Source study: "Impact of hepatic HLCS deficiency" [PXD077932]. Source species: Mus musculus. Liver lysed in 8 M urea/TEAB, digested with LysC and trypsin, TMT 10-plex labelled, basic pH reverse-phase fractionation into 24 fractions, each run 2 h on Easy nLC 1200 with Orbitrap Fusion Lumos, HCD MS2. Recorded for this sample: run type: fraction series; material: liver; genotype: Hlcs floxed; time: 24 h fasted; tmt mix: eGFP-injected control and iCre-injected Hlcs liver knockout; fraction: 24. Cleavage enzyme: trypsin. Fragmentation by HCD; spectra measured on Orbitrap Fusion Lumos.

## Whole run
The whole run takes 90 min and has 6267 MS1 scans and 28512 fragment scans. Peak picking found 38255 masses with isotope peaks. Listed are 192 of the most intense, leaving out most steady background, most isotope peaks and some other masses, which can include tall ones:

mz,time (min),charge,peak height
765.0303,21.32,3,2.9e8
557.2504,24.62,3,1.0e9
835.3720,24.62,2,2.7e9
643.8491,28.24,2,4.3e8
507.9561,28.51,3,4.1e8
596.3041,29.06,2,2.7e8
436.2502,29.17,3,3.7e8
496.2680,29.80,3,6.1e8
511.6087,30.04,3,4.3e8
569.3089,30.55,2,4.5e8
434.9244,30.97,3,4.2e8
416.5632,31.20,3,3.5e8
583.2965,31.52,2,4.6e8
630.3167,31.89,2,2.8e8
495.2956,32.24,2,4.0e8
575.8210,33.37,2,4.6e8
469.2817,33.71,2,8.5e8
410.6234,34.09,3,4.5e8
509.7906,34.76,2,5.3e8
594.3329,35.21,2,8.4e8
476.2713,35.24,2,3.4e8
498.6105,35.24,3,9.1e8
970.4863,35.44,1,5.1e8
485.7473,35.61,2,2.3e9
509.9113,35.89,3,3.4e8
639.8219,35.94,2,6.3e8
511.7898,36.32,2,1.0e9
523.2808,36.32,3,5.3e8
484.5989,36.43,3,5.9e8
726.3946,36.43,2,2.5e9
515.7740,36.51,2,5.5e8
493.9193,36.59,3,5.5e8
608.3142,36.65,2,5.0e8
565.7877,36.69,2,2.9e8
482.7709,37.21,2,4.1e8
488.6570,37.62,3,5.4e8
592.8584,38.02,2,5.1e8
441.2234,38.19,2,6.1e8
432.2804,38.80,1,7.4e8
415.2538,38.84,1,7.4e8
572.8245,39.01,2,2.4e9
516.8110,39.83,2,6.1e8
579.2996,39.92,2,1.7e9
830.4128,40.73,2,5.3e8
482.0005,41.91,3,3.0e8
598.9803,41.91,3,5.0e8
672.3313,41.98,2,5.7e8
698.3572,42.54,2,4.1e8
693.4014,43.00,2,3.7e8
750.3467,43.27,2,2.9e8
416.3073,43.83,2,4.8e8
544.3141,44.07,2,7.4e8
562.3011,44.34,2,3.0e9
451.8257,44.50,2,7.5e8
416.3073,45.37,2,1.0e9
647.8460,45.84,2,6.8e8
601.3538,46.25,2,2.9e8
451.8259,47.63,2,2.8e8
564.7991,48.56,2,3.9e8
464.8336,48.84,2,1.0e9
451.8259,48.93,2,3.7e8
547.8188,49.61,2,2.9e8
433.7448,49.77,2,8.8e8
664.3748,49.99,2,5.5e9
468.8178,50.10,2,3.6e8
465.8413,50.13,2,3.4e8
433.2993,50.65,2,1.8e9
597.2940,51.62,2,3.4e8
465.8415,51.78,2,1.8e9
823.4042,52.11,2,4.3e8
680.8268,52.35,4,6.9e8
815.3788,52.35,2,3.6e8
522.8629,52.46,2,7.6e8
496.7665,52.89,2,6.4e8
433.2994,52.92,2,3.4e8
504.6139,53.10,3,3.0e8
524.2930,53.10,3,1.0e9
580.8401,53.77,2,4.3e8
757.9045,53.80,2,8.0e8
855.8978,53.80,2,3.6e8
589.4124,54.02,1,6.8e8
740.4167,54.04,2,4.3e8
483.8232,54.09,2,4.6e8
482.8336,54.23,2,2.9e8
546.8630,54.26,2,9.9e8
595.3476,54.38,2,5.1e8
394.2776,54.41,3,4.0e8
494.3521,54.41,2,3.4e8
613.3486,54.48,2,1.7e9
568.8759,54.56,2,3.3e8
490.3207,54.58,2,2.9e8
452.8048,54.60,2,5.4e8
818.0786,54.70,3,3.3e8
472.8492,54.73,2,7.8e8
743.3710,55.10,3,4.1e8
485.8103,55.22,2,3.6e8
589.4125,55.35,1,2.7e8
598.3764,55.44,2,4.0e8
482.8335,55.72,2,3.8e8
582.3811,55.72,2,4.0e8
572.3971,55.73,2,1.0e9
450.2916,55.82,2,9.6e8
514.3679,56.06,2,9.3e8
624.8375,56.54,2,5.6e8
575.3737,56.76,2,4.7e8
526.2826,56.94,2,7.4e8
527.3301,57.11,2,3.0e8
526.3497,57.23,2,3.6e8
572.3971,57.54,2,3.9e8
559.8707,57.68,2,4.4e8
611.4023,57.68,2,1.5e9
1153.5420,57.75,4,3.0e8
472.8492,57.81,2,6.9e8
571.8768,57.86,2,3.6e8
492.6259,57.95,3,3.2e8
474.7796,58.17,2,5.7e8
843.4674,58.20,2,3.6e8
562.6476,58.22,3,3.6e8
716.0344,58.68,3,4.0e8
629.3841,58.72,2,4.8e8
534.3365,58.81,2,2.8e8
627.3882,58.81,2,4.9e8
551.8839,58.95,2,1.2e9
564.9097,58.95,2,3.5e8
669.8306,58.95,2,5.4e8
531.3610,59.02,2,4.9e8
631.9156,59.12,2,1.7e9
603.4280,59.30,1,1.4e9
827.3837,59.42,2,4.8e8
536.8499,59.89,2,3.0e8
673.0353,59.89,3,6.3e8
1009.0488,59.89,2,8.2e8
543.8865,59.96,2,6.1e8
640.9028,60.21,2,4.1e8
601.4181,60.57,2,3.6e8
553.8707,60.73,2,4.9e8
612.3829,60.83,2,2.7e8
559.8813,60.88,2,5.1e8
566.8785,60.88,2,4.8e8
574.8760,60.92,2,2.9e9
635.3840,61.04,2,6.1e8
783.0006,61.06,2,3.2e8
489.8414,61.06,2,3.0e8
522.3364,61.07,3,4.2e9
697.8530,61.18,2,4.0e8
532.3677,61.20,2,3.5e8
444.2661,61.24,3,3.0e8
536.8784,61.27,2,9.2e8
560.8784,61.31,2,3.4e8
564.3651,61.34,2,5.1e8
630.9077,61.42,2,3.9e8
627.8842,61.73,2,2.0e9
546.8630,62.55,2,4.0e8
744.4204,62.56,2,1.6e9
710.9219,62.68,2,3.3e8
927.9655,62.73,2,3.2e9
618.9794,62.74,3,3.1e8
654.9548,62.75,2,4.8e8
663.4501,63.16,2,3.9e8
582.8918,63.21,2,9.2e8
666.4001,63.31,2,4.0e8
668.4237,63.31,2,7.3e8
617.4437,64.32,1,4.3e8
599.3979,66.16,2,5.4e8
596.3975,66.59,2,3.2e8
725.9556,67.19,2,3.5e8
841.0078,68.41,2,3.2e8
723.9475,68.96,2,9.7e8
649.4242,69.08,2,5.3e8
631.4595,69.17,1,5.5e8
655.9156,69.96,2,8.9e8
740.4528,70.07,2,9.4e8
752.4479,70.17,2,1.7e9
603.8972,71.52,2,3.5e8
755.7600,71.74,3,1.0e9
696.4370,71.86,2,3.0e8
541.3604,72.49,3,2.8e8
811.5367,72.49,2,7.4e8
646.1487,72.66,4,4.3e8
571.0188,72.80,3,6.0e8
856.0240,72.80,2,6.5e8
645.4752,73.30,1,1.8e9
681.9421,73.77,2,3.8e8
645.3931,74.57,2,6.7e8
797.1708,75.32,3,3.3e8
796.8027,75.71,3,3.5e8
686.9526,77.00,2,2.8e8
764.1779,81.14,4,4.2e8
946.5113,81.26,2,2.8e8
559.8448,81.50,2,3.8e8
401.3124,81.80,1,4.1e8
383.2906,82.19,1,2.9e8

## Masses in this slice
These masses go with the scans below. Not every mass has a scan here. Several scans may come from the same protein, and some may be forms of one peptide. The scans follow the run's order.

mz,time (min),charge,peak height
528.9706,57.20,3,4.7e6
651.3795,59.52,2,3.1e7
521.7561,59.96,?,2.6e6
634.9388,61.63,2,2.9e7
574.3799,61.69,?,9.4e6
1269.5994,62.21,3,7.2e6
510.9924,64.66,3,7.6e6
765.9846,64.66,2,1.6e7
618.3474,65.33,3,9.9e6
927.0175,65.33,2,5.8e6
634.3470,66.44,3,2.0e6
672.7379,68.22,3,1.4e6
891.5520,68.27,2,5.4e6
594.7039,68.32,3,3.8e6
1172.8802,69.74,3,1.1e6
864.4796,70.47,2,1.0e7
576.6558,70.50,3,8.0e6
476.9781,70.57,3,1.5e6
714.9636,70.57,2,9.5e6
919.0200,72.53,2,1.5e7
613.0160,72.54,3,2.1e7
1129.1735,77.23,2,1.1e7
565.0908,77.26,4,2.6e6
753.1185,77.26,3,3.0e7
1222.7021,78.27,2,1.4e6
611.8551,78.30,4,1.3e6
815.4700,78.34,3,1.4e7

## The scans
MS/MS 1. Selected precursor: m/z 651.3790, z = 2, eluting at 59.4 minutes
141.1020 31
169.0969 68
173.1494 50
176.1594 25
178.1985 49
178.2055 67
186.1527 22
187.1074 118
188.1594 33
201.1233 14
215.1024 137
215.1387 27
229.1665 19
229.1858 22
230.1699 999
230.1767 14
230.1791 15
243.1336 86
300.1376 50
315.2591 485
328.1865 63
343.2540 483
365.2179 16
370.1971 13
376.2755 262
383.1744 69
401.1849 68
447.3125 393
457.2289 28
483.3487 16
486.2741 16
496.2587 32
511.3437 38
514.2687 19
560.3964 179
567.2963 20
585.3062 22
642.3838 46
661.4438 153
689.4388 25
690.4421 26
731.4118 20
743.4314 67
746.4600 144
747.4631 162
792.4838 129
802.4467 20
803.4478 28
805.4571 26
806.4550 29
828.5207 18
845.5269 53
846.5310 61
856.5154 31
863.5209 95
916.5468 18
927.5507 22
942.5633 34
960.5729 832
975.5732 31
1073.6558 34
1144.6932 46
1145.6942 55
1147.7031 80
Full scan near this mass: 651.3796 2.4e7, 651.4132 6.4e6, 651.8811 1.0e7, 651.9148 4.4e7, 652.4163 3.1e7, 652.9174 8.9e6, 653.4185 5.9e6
Putative peptide: DVLEVGELAK[TMT6plex] (99%)
From: N-alpha-acetyltransferase 50 (Naa50, Q6PGB6)
Ion assignments:
187.1074 a2
215.1024 b2
230.1699 whole tag
328.1865 b3
365.2179 y5-NH3^2+
376.2755 y1
447.3125 y2
457.2289 b4
560.3964 y3
689.4388 y4
746.4600 y5
845.5269 y6

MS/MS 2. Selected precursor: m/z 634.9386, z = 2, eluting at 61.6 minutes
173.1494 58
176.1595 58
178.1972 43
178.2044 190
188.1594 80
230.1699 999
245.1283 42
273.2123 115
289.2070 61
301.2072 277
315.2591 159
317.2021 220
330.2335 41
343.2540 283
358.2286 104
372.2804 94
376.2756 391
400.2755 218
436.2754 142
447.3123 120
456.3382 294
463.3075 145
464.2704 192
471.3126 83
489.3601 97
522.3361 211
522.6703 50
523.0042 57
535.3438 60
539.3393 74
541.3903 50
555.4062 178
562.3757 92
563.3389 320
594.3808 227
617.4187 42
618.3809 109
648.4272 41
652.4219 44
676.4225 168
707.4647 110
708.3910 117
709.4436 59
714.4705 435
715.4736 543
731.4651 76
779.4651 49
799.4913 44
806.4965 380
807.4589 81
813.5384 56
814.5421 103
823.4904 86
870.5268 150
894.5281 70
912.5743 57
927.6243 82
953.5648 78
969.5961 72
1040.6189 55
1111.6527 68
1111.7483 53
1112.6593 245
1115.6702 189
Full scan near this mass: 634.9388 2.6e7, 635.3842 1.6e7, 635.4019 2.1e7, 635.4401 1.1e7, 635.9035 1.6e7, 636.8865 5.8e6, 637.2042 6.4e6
Putative peptide: [TMT6plex]-IIVPQLK[TMT6plex] (98%)
From: Aminomethyltransferase, mitochondrial (Amt, Q8CFA2)
Ion assignments:
230.1699 whole tag
315.2591 a1
343.2540 b1
376.2756 y1
456.3382 b2
489.3601 y2
555.4062 b3
617.4187 y3
714.4705 y4
813.5384 y5
Probable co-eluting peptide: [TMT6plex]-AVYIFAK[TMT6plex] [z=2] - b2 400.2755, y2 447.3123, b3 563.3389, y3 594.3808, b4 676.4225, y4 707.4647, b5 823.4904, y5 870.5268, b6 894.5281, y6 969.5961

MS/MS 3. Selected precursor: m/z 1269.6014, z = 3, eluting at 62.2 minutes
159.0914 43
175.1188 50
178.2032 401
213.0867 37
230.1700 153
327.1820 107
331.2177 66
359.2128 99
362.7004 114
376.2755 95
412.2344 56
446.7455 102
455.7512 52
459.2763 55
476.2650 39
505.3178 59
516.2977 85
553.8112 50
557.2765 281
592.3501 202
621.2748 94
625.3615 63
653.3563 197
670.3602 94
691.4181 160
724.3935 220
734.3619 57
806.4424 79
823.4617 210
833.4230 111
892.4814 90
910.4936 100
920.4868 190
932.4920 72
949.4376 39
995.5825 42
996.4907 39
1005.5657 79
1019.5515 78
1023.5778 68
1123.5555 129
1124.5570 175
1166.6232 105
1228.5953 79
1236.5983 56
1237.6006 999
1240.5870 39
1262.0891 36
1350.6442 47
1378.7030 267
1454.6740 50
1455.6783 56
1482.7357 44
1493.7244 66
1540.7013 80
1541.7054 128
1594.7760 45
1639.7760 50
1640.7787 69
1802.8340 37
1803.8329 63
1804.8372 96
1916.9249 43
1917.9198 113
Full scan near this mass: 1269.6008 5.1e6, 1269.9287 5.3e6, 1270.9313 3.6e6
Putative peptide: [TMT6plex]-ASAGHAVSITQDDGGADDWETDPDFVNDVSEK[TMT6plex] (90%)
From: Src substrate cortactin (Cttn, Q60598)
Ion assignments:
159.0914 Imm-W
213.0867 int DP
230.1700 whole tag
327.1820 b5^2+
362.7004 b6^2+
376.2755 y1
412.2344 b7^2+
446.7455 b8-H2O^2+
455.7512 b8^2+
459.2763 b3
505.3178 y2
516.2977 b4
553.8112 b10-H2O^2+
592.3501 y3
625.3615 a5
653.3563 b5
691.4181 y4
724.3935 b6
806.4424 y5
823.4617 b7
892.4814 b8-H2O
910.4936 b8
920.4868 y6
949.4376 b18^2+
995.5825 a9
1005.5657 b9-H2O
1019.5515 y7
1023.5778 b9
1166.6232 y8
1378.7030 y10
1482.7357 b13
1493.7244 y11
1594.7760 y12

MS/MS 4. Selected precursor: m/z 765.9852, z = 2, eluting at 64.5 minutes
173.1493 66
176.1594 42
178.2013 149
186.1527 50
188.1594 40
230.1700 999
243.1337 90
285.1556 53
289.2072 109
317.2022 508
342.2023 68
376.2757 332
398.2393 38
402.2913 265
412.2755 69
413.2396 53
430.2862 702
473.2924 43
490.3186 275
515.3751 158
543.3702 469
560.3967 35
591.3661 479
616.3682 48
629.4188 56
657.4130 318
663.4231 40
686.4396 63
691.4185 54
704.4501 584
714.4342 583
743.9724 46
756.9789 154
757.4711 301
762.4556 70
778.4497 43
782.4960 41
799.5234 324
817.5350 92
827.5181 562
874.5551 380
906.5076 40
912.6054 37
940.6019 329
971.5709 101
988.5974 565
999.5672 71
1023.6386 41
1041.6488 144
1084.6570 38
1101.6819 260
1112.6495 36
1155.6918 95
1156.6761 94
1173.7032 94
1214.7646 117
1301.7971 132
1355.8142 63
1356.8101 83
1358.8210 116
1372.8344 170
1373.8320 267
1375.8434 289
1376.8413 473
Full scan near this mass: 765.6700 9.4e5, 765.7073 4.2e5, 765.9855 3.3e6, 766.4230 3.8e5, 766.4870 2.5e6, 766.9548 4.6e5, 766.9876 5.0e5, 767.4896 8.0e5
Putative peptide: [TMT6plex]-SLINGILTNK[TMT6plex] (99%)
From: 17-beta-hydroxysteroid dehydrogenase 13 (Hsd17b13, Q8VCR2)
Ion assignments:
230.1700 whole tag
285.1556 int ING
289.2072 a1
317.2022 b1
376.2757 y1
398.2393 int LING
402.2913 a2
412.2755 b2-H2O
430.2862 b2
473.2924 y2-NH3
490.3186 y2
515.3751 a3
543.3702 b3
591.3661 y3
629.4188 a4
657.4130 b4
686.4396 y4-H2O
704.4501 y4
714.4342 b5
756.9789 prec-H2O^2+
757.4711 prec-NH3^2+
799.5234 y5-H2O
817.5350 y5
827.5181 b6
874.5551 y6
912.6054 a7
940.6019 b7
971.5709 y7-NH3
988.5974 y7
1023.6386 b8-H2O
1041.6488 b8
1084.6570 y8-NH3
1101.6819 y8
1155.6918 b9
1214.7646 y9

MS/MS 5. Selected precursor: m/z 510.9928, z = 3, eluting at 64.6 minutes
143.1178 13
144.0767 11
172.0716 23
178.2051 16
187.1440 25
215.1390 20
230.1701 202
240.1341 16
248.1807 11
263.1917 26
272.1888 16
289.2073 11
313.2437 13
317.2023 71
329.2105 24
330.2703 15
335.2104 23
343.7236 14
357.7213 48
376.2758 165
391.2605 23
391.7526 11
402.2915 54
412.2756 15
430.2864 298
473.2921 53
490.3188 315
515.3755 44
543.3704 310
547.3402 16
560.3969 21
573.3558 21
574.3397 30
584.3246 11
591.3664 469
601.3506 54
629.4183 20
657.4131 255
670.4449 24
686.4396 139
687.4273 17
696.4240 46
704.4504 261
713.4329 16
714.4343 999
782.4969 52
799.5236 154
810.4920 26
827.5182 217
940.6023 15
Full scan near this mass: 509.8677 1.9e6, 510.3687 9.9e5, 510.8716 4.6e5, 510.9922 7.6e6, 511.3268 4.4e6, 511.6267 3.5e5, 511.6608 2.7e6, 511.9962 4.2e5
Same neutral mass as scan 4, in a different charge state and at about the same time. The peaks in common include scan 4's b4, b5, b6, b7, y1, y2, y3 and y4.
Putative peptide: [TMT6plex]-SLINGILTNK[TMT6plex] (99%)
From: 17-beta-hydroxysteroid dehydrogenase 13 (Hsd17b13, Q8VCR2)
Ion assignments:
144.0767 int NG-CO
172.0716 int NG
187.1440 int LT-CO
215.1390 int LT
230.1701 whole tag
289.2073 a1
317.2023 b1
343.7236 y4-H2O^2+
376.2758 y1
402.2915 a2
412.2756 b2-H2O
430.2864 b2
473.2921 y2-NH3
490.3188 y2
515.3755 a3
543.3704 b3
573.3558 y3-H2O
574.3397 y3-NH3
591.3664 y3
629.4183 a4
657.4131 b4
686.4396 y4-H2O
687.4273 y4-NH3
696.4240 b5-H2O
704.4504 y4
714.4343 b5
799.5236 y5-H2O
810.4920 b6-NH3
827.5182 b6
940.6023 b7

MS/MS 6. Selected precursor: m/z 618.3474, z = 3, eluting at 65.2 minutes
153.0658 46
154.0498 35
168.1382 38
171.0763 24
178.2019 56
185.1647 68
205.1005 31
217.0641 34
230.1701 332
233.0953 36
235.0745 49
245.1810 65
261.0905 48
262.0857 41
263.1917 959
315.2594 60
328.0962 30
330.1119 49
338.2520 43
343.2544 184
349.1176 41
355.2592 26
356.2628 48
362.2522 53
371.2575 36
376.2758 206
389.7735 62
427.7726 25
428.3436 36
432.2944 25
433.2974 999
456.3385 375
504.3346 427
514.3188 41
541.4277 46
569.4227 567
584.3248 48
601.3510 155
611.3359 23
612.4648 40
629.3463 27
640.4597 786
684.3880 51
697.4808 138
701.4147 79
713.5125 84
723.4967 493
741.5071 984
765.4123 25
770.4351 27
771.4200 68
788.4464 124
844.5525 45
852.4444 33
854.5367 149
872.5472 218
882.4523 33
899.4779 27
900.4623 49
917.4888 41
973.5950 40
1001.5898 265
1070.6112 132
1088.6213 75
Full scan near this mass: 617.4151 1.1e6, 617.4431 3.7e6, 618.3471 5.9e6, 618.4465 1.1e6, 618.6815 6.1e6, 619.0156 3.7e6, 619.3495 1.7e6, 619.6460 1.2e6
Putative peptide: [TMT6plex]-LLLATMESM[Oxidation]NAGK[TMT6plex] (99%)
From: Aldehyde dehydrogenase, cytosolic 1 (Aldh1a7, O35945)
Ion assignments:
205.1005 int TM-CO
217.0641 int SM[Oxidation]-H2O
230.1701 whole tag
233.0953 int TM
235.0745 int SM[Oxidation]
261.0905 int ME
262.0857 int M[Oxidation]N
315.2594 a1
343.2544 b1
349.1176 int SM[Oxidation]N
376.2758 y1
428.3436 a2
433.2974 y2
456.3385 b2
504.3346 y3
541.4277 a3
569.4227 b3
601.3510 y4-NH3
612.4648 a4
640.4597 b4
701.4147 y5-CH4SO
713.5125 a5
723.4967 b5-H2O
741.5071 b5
765.4123 y5
788.4464 y6-CH4SO
844.5525 a6
852.4444 y6
854.5367 b6-H2O
872.5472 b6
917.4888 y7-CH4SO
973.5950 a7
1001.5898 b7
1070.6112 b8-H2O
1088.6213 b8

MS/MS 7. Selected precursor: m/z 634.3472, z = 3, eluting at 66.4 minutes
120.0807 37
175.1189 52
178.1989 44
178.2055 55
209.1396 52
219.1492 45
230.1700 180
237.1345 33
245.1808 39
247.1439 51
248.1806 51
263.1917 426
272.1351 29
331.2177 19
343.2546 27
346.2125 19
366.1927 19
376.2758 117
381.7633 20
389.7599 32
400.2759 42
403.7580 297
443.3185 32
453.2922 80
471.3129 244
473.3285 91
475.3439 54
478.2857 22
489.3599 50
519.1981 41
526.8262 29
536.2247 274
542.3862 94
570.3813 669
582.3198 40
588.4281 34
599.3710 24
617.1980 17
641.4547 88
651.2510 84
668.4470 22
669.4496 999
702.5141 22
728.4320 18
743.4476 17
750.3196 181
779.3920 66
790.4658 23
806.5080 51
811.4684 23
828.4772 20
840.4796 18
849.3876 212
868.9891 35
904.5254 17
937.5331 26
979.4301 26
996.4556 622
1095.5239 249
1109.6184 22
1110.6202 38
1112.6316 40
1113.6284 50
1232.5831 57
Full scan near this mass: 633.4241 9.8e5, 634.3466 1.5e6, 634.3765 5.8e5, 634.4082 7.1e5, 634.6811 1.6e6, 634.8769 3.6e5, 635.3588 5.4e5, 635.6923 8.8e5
Putative peptide: [TMT6plex]-LGAVVHVFVVDC[Carbamidomethyl]SNR (99%)
From: 17-beta-hydroxysteroid dehydrogenase 13 (Hsd17b13, Q8VCR2)
Ion assignments:
120.0807 Imm-F
175.1189 y1
209.1396 int VH-CO
219.1492 int VF-CO
230.1700 whole tag
237.1345 int VH
247.1439 int VF
272.1351 y2-NH3
343.2546 b1
346.2125 int VFV
400.2759 b2
403.7580 b6^2+
443.3185 a3
453.2922 b7^2+
471.3129 b3
519.1981 y4-NH3
526.8262 b8^2+
536.2247 y4
542.3862 a4
570.3813 b4
641.4547 a5
651.2510 y5
669.4496 b5
750.3196 y6
806.5080 b6
849.3876 y7
979.4301 y8-NH3
996.4556 y8
1095.5239 y9
1232.5831 y10

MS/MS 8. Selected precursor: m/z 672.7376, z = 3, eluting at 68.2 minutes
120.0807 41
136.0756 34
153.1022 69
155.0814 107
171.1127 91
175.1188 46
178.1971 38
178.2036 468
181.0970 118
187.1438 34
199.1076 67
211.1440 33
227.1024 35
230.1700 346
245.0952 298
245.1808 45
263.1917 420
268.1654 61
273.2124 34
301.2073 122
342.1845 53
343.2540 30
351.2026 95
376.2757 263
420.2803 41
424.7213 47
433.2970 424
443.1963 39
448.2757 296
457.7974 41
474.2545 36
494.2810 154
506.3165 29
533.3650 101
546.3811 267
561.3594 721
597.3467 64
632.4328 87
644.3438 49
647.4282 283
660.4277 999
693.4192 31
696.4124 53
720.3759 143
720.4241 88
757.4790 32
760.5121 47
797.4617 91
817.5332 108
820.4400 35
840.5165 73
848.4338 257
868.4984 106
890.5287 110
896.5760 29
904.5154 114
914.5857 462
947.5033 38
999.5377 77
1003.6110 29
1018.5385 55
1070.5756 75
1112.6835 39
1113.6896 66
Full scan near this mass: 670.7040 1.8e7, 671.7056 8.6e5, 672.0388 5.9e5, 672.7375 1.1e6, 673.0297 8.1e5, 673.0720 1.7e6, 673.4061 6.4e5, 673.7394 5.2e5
Putative peptide: [TMT6plex]-AFLVPM[Oxidation]PTPGLTLGK[TMT6plex] (99%)
From: Short-chain specific acyl-CoA dehydrogenase, mitochondrial (Acads, Q07417)
Ion assignments:
120.0807 Imm-F
155.0814 int PG
171.1127 int GL
181.0970 int PT-H2O
199.1076 int PT
230.1700 whole tag
245.0952 int PM[Oxidation]
268.1654 int PGL
273.2124 a1
301.2073 b1
376.2757 y1
420.2803 a2
433.2970 y2
443.1963 int PM[Oxidation]PT
448.2757 b2
457.7974 y7^2+
533.3650 a3
546.3811 y3
561.3594 b3
632.4328 a4
647.4282 y4
660.4277 b4
757.4790 b5
760.5121 y5
817.5332 y6
840.5165 b6-CH4SO
896.5760 y7-H2O
904.5154 b6
914.5857 y7
1112.6835 y9

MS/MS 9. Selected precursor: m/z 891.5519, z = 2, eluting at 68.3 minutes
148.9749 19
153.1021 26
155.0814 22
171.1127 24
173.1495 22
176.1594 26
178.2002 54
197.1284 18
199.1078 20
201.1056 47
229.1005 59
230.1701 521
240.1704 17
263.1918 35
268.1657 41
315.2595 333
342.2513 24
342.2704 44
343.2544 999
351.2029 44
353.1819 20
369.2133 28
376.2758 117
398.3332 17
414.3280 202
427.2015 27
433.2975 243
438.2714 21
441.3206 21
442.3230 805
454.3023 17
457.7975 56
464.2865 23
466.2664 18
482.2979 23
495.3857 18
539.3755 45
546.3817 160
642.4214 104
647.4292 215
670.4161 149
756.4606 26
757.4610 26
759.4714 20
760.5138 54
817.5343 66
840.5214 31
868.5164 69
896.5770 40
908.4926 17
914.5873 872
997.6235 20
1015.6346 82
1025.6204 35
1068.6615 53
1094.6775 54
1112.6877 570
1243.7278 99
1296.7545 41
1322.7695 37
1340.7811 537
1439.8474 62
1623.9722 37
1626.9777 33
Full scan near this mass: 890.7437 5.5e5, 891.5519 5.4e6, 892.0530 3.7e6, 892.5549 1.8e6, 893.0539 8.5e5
Against scan 8, the neutral mass is about 234.10 Da lighter. Shared peaks include that scan's y2, y3, y4, y5, y6, y7, y7^2+ and y9. Shifted by that mass: that scan's b6 to 670.4161 (b4 here).
Putative peptide: [TMT6plex]-LVPMPTPGLTLGK[TMT6plex] (99%)
From: Short-chain specific acyl-CoA dehydrogenase, mitochondrial (Acads, Q07417)
Ion assignments:
155.0814 int PG
171.1127 int GL
197.1284 int VP
199.1078 int PT
201.1056 int PM-CO
229.1005 int PM
230.1701 whole tag
268.1657 int PGL
315.2595 a1
343.2544 b1
353.1819 int PTPG
369.2133 int TPGL
376.2758 y1
414.3280 a2
427.2015 int PMPT
433.2975 y2
442.3230 b2
457.7975 y7^2+
466.2664 int PTPGL
482.2979 int PGLTL
539.3755 b3
546.3817 y3
642.4214 a4
647.4292 y4
670.4161 b4
760.5138 y5
817.5343 y6
840.5214 a6
868.5164 b6
896.5770 y7-H2O
914.5873 y7
997.6235 y8-H2O
1015.6346 y8
1094.6775 y9-H2O
1112.6877 y9
1243.7278 y10
1322.7695 y11-H2O
1340.7811 y11
1439.8474 y12

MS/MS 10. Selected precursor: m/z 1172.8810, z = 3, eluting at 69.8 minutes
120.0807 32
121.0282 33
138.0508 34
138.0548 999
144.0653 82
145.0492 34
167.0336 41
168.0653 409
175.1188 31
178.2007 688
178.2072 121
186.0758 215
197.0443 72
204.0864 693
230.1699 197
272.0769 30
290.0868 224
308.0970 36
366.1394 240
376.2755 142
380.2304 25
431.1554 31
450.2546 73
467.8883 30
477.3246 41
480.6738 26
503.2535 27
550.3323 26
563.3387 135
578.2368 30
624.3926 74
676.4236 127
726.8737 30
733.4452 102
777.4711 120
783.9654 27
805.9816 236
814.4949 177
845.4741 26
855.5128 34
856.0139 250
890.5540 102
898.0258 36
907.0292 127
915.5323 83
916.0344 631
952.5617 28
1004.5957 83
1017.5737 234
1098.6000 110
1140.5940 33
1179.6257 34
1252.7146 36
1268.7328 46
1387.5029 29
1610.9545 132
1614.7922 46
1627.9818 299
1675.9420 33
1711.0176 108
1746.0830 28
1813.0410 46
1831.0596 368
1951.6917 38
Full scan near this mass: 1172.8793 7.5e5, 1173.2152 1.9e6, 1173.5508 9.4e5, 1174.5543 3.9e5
Putative peptide: [TMT6plex]-GYLLTLN[Glycan:HexNAc3Hex6NeuGc1]FTK[TMT6plex] (90%)
From: Lysosome-associated membrane glycoprotein 1 (Lamp1, P11438)
Ion assignments:
120.0807 Imm-F
138.0548 HexNAc fragment oxonium
144.0653 HexNAc fragment oxonium
168.0653 HexNAc-2H2O oxonium
186.0758 HexNAc-H2O oxonium
204.0864 HexNAc oxonium
230.1699 whole tag
290.0868 NeuGc-H2O oxonium
308.0970 NeuGc oxonium
366.1394 HexHexNAc oxonium
376.2755 y1
450.2546 b2
477.3246 y2
563.3387 b3
624.3926 y3
676.4236 b4
777.4711 b5
814.4949 Y0^2+
890.5540 b6
916.0344 Y1^2+
952.5617 y6
1004.5957 b7
1017.5737 Y2^2+
1098.6000 Y3^2+
1179.6257 Y4^2+
1252.7146 b9
1627.9818 Y0
1831.0596 Y1

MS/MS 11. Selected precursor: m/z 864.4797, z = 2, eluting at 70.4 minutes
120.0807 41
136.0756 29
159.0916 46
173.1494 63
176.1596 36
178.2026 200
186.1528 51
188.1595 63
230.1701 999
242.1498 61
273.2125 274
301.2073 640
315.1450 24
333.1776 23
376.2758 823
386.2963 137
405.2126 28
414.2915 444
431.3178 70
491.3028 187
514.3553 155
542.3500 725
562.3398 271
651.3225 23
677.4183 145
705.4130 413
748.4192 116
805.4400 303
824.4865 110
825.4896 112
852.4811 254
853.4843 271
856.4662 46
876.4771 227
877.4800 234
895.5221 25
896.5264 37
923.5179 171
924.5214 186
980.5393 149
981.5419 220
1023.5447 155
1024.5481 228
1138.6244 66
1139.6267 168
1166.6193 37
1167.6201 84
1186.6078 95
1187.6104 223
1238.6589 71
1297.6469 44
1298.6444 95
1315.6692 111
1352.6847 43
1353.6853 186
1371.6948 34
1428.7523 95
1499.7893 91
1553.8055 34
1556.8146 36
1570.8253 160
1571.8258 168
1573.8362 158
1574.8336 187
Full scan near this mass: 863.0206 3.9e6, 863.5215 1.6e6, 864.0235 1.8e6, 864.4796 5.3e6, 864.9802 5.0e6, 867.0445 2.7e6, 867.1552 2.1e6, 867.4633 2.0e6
Putative peptide: [TMT6plex]-ALQYFAGWADK[TMT6plex] (99%)
From: Aldehyde dehydrogenase, cytosolic 1 (Aldh1a7, O35945)
Ion assignments:
120.0807 Imm-F
136.0756 Imm-Y
159.0916 Imm-W
230.1701 whole tag
242.1498 int LQ
273.2125 a1
301.2073 b1
315.1450 int AGW
376.2758 y1
386.2963 a2
405.2126 int LQY
414.2915 b2
491.3028 y2
514.3553 a3
542.3500 b3
562.3398 y3
677.4183 a4
705.4130 b4
748.4192 y4
805.4400 y5
824.4865 a5
825.4896 a5 iso1
852.4811 b5
853.4843 b5 iso1
876.4771 y6
877.4800 y6 iso1
895.5221 a6
923.5179 b6
924.5214 b6 iso1
980.5393 b7
1023.5447 y7
1138.6244 a8
1166.6193 b8
1186.6078 y8
1297.6469 y9-NH3
1352.6847 b10

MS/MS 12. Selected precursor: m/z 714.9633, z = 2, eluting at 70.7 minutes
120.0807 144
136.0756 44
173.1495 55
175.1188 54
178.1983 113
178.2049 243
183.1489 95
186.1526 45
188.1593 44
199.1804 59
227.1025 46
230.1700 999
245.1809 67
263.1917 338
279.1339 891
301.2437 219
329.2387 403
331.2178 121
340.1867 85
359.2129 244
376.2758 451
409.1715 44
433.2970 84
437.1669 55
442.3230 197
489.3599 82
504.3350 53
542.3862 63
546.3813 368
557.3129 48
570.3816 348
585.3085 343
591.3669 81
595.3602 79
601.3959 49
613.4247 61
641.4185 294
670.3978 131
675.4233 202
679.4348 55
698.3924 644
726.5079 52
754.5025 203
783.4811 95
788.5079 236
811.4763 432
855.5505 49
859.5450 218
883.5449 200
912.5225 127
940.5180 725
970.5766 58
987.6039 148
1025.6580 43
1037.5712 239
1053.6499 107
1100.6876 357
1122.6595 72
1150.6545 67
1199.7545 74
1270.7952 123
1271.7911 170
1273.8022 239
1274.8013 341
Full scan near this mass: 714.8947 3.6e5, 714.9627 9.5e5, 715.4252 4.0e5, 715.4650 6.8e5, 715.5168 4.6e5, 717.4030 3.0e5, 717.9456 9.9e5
Putative peptide: [TMT6plex]-VLQALEGLK[TMT6plex] (99%)
From: Small ribosomal subunit protein eS19 (Rps19, Q9CZX8)
Ion assignments:
230.1700 whole tag
301.2437 a1
329.2387 b1
376.2758 y1
442.3230 b2
489.3599 y2
542.3862 a3
546.3813 y3
570.3816 b3
613.4247 a4
641.4185 b4
675.4233 y4
726.5079 a5
754.5025 b5
788.5079 y5
855.5505 a6
859.5450 y6
883.5449 b6
970.5766 y7-NH3
987.6039 y7
1025.6580 a8
1053.6499 b8
1100.6876 y8

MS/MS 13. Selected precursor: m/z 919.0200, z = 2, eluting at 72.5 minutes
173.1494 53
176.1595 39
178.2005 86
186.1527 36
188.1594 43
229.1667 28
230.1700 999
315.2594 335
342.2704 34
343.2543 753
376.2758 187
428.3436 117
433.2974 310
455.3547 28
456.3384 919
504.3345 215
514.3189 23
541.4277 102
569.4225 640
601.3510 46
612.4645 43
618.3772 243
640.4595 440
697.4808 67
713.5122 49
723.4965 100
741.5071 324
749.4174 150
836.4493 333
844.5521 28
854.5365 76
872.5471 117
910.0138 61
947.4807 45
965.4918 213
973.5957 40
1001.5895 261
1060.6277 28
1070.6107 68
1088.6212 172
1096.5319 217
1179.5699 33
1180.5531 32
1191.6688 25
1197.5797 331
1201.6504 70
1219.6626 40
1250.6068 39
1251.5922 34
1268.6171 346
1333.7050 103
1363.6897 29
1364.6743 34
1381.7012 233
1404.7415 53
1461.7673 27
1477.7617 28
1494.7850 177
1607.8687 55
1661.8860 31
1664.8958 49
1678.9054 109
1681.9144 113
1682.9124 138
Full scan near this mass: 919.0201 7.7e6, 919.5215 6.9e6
Compared with scan 6, this peptide measures about 15.99 Da lighter. Recurring here: that scan's b4, b5, b6, b7, b8, y1, y2 and y3. Moved by the same mass: that scan's y5 to 749.4174, y6 to 836.4493.
Putative peptide: [TMT6plex]-LLLATMESMNAGK[TMT6plex] (99%)
From: Aldehyde dehydrogenase, cytosolic 1 (Aldh1a7, O35945)
Ion assignments:
230.1700 whole tag
315.2594 a1
343.2543 b1
376.2758 y1
428.3436 a2
433.2974 y2
456.3384 b2
504.3345 y3
541.4277 a3
569.4225 b3
601.3510 y4-NH3
612.4645 a4
618.3772 y4
640.4595 b4
713.5122 a5
723.4965 b5-H2O
741.5071 b5
749.4174 y5
836.4493 y6
844.5521 a6
854.5365 b6-H2O
872.5471 b6
910.0138 prec-H2O^2+
947.4807 y7-H2O
965.4918 y7
973.5957 a7
1001.5895 b7
1060.6277 a8
1070.6107 b8-H2O
1088.6212 b8
1096.5319 y8
1179.5699 y9-H2O
1180.5531 y9-NH3
1191.6688 a9
1197.5797 y9
1201.6504 b9-H2O
1219.6626 b9
1250.6068 y10-H2O
1251.5922 y10-NH3
1268.6171 y10
1333.7050 b10
1363.6897 y11-H2O
1364.6743 y11-NH3
1381.7012 y11
1404.7415 b11
1461.7673 b12
1477.7617 y12-NH3
1494.7850 y12

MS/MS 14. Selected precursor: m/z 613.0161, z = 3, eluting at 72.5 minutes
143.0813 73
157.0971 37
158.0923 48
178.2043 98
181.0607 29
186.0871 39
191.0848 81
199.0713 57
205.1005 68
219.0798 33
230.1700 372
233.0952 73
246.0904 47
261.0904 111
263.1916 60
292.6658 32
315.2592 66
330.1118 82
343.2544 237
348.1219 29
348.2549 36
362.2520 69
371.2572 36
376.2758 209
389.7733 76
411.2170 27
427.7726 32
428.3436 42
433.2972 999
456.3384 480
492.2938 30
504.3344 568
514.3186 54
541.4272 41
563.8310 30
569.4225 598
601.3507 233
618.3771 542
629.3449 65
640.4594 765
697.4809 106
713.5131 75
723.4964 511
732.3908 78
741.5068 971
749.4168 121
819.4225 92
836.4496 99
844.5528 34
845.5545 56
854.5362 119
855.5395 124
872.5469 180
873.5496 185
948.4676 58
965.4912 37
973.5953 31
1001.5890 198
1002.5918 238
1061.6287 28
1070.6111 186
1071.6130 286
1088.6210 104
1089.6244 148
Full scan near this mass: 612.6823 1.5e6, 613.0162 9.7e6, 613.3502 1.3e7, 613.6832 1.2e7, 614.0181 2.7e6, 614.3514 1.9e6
The same neutral mass as scan 13, at another charge and at about the same time. The peaks in common include scan 13's b8, y1, y2, y3, y4, y5, y6 and y7.
Putative peptide: [TMT6plex]-LLLATMESMNAGK[TMT6plex] (99%)
From: Aldehyde dehydrogenase, cytosolic 1 (Aldh1a7, O35945)
Ion assignments:
158.0923 int NA-CO
186.0871 int NA
191.0848 int SM-CO
205.1005 int TM-CO
219.0798 int SM
230.1700 whole tag
233.0952 int TM
246.0904 int MN
261.0904 int ME
315.2592 a1
330.1118 int MES-H2O
343.2544 b1
348.1219 int MES
376.2758 y1
428.3436 a2
433.2972 y2
456.3384 b2
504.3344 y3
541.4272 a3
569.4225 b3
601.3507 y4-NH3
618.3771 y4
640.4594 b4
713.5131 a5
723.4964 b5-H2O
732.3908 y5-NH3
741.5068 b5
749.4168 y5
819.4225 y6-NH3
836.4496 y6
844.5528 a6
854.5362 b6-H2O
855.5395 b6-H2O iso1
872.5469 b6
873.5496 b6 iso1
948.4676 y7-NH3
965.4912 y7
973.5953 a7
1001.5890 b7
1002.5918 b7 iso1
1070.6111 b8-H2O
1088.6210 b8

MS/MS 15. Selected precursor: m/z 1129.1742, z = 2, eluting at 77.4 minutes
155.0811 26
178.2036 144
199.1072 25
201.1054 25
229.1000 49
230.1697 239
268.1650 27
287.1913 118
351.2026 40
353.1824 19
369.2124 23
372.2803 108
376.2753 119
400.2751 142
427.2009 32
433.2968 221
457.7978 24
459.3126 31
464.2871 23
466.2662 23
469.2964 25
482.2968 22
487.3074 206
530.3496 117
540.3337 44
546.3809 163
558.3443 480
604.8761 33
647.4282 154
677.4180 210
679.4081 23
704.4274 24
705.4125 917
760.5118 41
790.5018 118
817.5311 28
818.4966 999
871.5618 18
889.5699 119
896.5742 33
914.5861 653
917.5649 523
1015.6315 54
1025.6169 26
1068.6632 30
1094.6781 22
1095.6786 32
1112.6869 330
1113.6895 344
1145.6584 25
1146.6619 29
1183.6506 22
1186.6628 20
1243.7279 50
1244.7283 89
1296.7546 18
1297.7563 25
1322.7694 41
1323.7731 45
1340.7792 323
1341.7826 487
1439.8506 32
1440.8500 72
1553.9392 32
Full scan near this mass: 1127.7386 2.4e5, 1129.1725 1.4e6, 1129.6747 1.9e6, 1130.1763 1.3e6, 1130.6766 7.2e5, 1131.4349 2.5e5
Relative to scan 9, this peptide measures about 475.24 Da heavier. The peaks in common include that scan's y5, y6, y7, y8, y9, y10, y11 and y12. Moved by the same mass: scan 9's b1 to 818.4966 (b6 here), b2 to 917.5649 (b7 here), b4 to 1145.6584 (b9 here).
Putative peptide: [TMT6plex]-GISAFLVPMPTPGLTLGK[TMT6plex] (99%)
From: Short-chain specific acyl-CoA dehydrogenase, mitochondrial (Acads, Q07417)
Ion assignments:
155.0811 int PG
199.1072 int PT
201.1054 int PM-CO
229.1000 int PM
230.1697 whole tag
268.1650 int PGL
287.1913 b1
353.1824 int PTPG
369.2124 int TPGL
372.2803 a2
376.2753 y1
400.2751 b2
427.2009 int PMPT
433.2968 y2
459.3126 a3
466.2662 int PTPGL
469.2964 b3-H2O
482.2968 int PGLTL
487.3074 b3
530.3496 a4
540.3337 b4-H2O
546.3809 y3
558.3443 b4
647.4282 y4
677.4180 a5
705.4125 b5
760.5118 y5
790.5018 a6
817.5311 y6
818.4966 b6
889.5699 a7
896.5742 y7-H2O
914.5861 y7
917.5649 b7
1015.6315 y8
1094.6781 y9-H2O
1112.6869 y9
1113.6895 y9 iso1
1145.6584 b9
1146.6619 b9 iso1
1243.7279 y10
1322.7694 y11-H2O
1323.7731 y11-H2O iso1
1340.7792 y11
1341.7826 y11 iso1
1439.8506 y12

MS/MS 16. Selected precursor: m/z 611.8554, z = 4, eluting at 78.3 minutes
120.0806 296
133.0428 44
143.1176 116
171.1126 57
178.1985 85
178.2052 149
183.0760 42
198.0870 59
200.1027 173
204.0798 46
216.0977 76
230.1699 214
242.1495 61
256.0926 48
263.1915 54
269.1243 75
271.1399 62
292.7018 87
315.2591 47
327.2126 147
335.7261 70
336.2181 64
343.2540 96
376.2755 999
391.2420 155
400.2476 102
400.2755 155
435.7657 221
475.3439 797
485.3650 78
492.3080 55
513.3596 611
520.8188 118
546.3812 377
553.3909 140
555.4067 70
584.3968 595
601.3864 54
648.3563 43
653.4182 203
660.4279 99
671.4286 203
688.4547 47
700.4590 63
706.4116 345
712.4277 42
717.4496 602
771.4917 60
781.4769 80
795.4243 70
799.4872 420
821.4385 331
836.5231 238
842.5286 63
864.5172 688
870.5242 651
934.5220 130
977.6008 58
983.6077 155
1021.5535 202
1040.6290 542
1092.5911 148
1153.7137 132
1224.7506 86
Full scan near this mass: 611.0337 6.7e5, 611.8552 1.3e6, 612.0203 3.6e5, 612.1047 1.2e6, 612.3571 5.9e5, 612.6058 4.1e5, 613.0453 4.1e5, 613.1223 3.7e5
Putative peptide: [TMT6plex]-IGIASQALGIAQASLDC[Carbamidomethyl]AVK[TMT6plex] (99%)
From: Short-chain specific acyl-CoA dehydrogenase, mitochondrial (Acads, Q07417)
Ion assignments:
133.0428 Imm-C(cam)
143.1176 int GI-CO
171.1126 int GI
198.0870 int SQ-H2O
200.1027 int QA
216.0977 int SQ
230.1699 whole tag
242.1495 int GIA
271.1399 int AQA
315.2591 a1
343.2540 b1
376.2755 y1
400.2755 b2
475.3439 y2
485.3650 a3
513.3596 b3
546.3812 y3
584.3968 b4
653.4182 b5-H2O
671.4286 b5
706.4116 y4
771.4917 a6
781.4769 b6-H2O
799.4872 b6
821.4385 y5
842.5286 a7
870.5242 b7
934.5220 y6
983.6077 b8
1021.5535 y7
1040.6290 b9
1092.5911 y8
1153.7137 b10
1224.7506 b11

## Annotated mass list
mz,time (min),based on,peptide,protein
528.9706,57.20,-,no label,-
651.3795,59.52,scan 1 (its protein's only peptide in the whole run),DVLEVGELAK[TMT6plex],Naa50 (rests on one peptide)
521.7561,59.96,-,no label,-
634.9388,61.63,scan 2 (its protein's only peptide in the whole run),[TMT6plex]-IIVPQLK[TMT6plex],Amt (rests on one peptide)
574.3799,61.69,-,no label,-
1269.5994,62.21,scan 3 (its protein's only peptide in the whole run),[TMT6plex]-ASAGHAVSITQDDGGADDWETDPDFVNDVSEK[TMT6plex],Cttn (rests on one peptide)
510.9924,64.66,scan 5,[TMT6plex]-SLINGILTNK[TMT6plex],Hsd17b13
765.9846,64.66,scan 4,[TMT6plex]-SLINGILTNK[TMT6plex],Hsd17b13
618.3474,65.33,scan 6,[TMT6plex]-LLLATMESM[Oxidation]NAGK[TMT6plex],Aldh1a7
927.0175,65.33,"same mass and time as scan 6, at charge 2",[TMT6plex]-LLLATMESM[Oxidation]NAGK[TMT6plex],Aldh1a7
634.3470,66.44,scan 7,[TMT6plex]-LGAVVHVFVVDC[Carbamidomethyl]SNR,Hsd17b13
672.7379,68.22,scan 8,[TMT6plex]-AFLVPM[Oxidation]PTPGLTLGK[TMT6plex],Acads
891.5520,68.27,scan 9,[TMT6plex]-LVPMPTPGLTLGK[TMT6plex],Acads
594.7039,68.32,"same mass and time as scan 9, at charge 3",[TMT6plex]-LVPMPTPGLTLGK[TMT6plex],Acads
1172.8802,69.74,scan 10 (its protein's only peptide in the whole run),[TMT6plex]-GYLLTLN[Glycan:HexNAc3Hex6NeuGc1]FTK[TMT6plex],Lamp1 (rests on one peptide)
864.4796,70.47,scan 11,[TMT6plex]-ALQYFAGWADK[TMT6plex],Aldh1a7
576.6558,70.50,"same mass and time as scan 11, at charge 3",[TMT6plex]-ALQYFAGWADK[TMT6plex],Aldh1a7
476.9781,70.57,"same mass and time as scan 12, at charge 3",[TMT6plex]-VLQALEGLK[TMT6plex],Rps19
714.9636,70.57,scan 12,[TMT6plex]-VLQALEGLK[TMT6plex],Rps19
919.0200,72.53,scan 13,[TMT6plex]-LLLATMESMNAGK[TMT6plex],Aldh1a7
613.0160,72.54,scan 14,[TMT6plex]-LLLATMESMNAGK[TMT6plex],Aldh1a7
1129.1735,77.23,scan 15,[TMT6plex]-GISAFLVPMPTPGLTLGK[TMT6plex],Acads
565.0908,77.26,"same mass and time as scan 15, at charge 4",[TMT6plex]-GISAFLVPMPTPGLTLGK[TMT6plex],Acads
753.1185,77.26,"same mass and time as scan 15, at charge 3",[TMT6plex]-GISAFLVPMPTPGLTLGK[TMT6plex],Acads
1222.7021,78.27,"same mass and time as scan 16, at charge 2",[TMT6plex]-IGIASQALGIAQASLDC[Carbamidomethyl]AVK[TMT6plex],Acads
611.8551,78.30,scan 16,[TMT6plex]-IGIASQALGIAQASLDC[Carbamidomethyl]AVK[TMT6plex],Acads
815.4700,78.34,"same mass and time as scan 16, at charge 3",[TMT6plex]-IGIASQALGIAQASLDC[Carbamidomethyl]AVK[TMT6plex],Acads

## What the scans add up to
- Scans 4, 5 and 7: 2 peptides of 17-beta-hydroxysteroid dehydrogenase 13 (Hsd17b13, Q8VCR2). These scans cover residues 83-97 and 245-254 of its 304 residues.
- Scans 6, 11, 13 and 14: 2 peptides of Aldehyde dehydrogenase, cytosolic 1 (Aldh1a7, O35945). These scans cover residues 101-113 and 129-139 of its 501 residues.
- Scans 8, 9, 15 and 16: 4 peptides of Short-chain specific acyl-CoA dehydrogenase, mitochondrial (Acads, Q07417). These scans cover residues 209-226 and 273-292 of its 412 residues.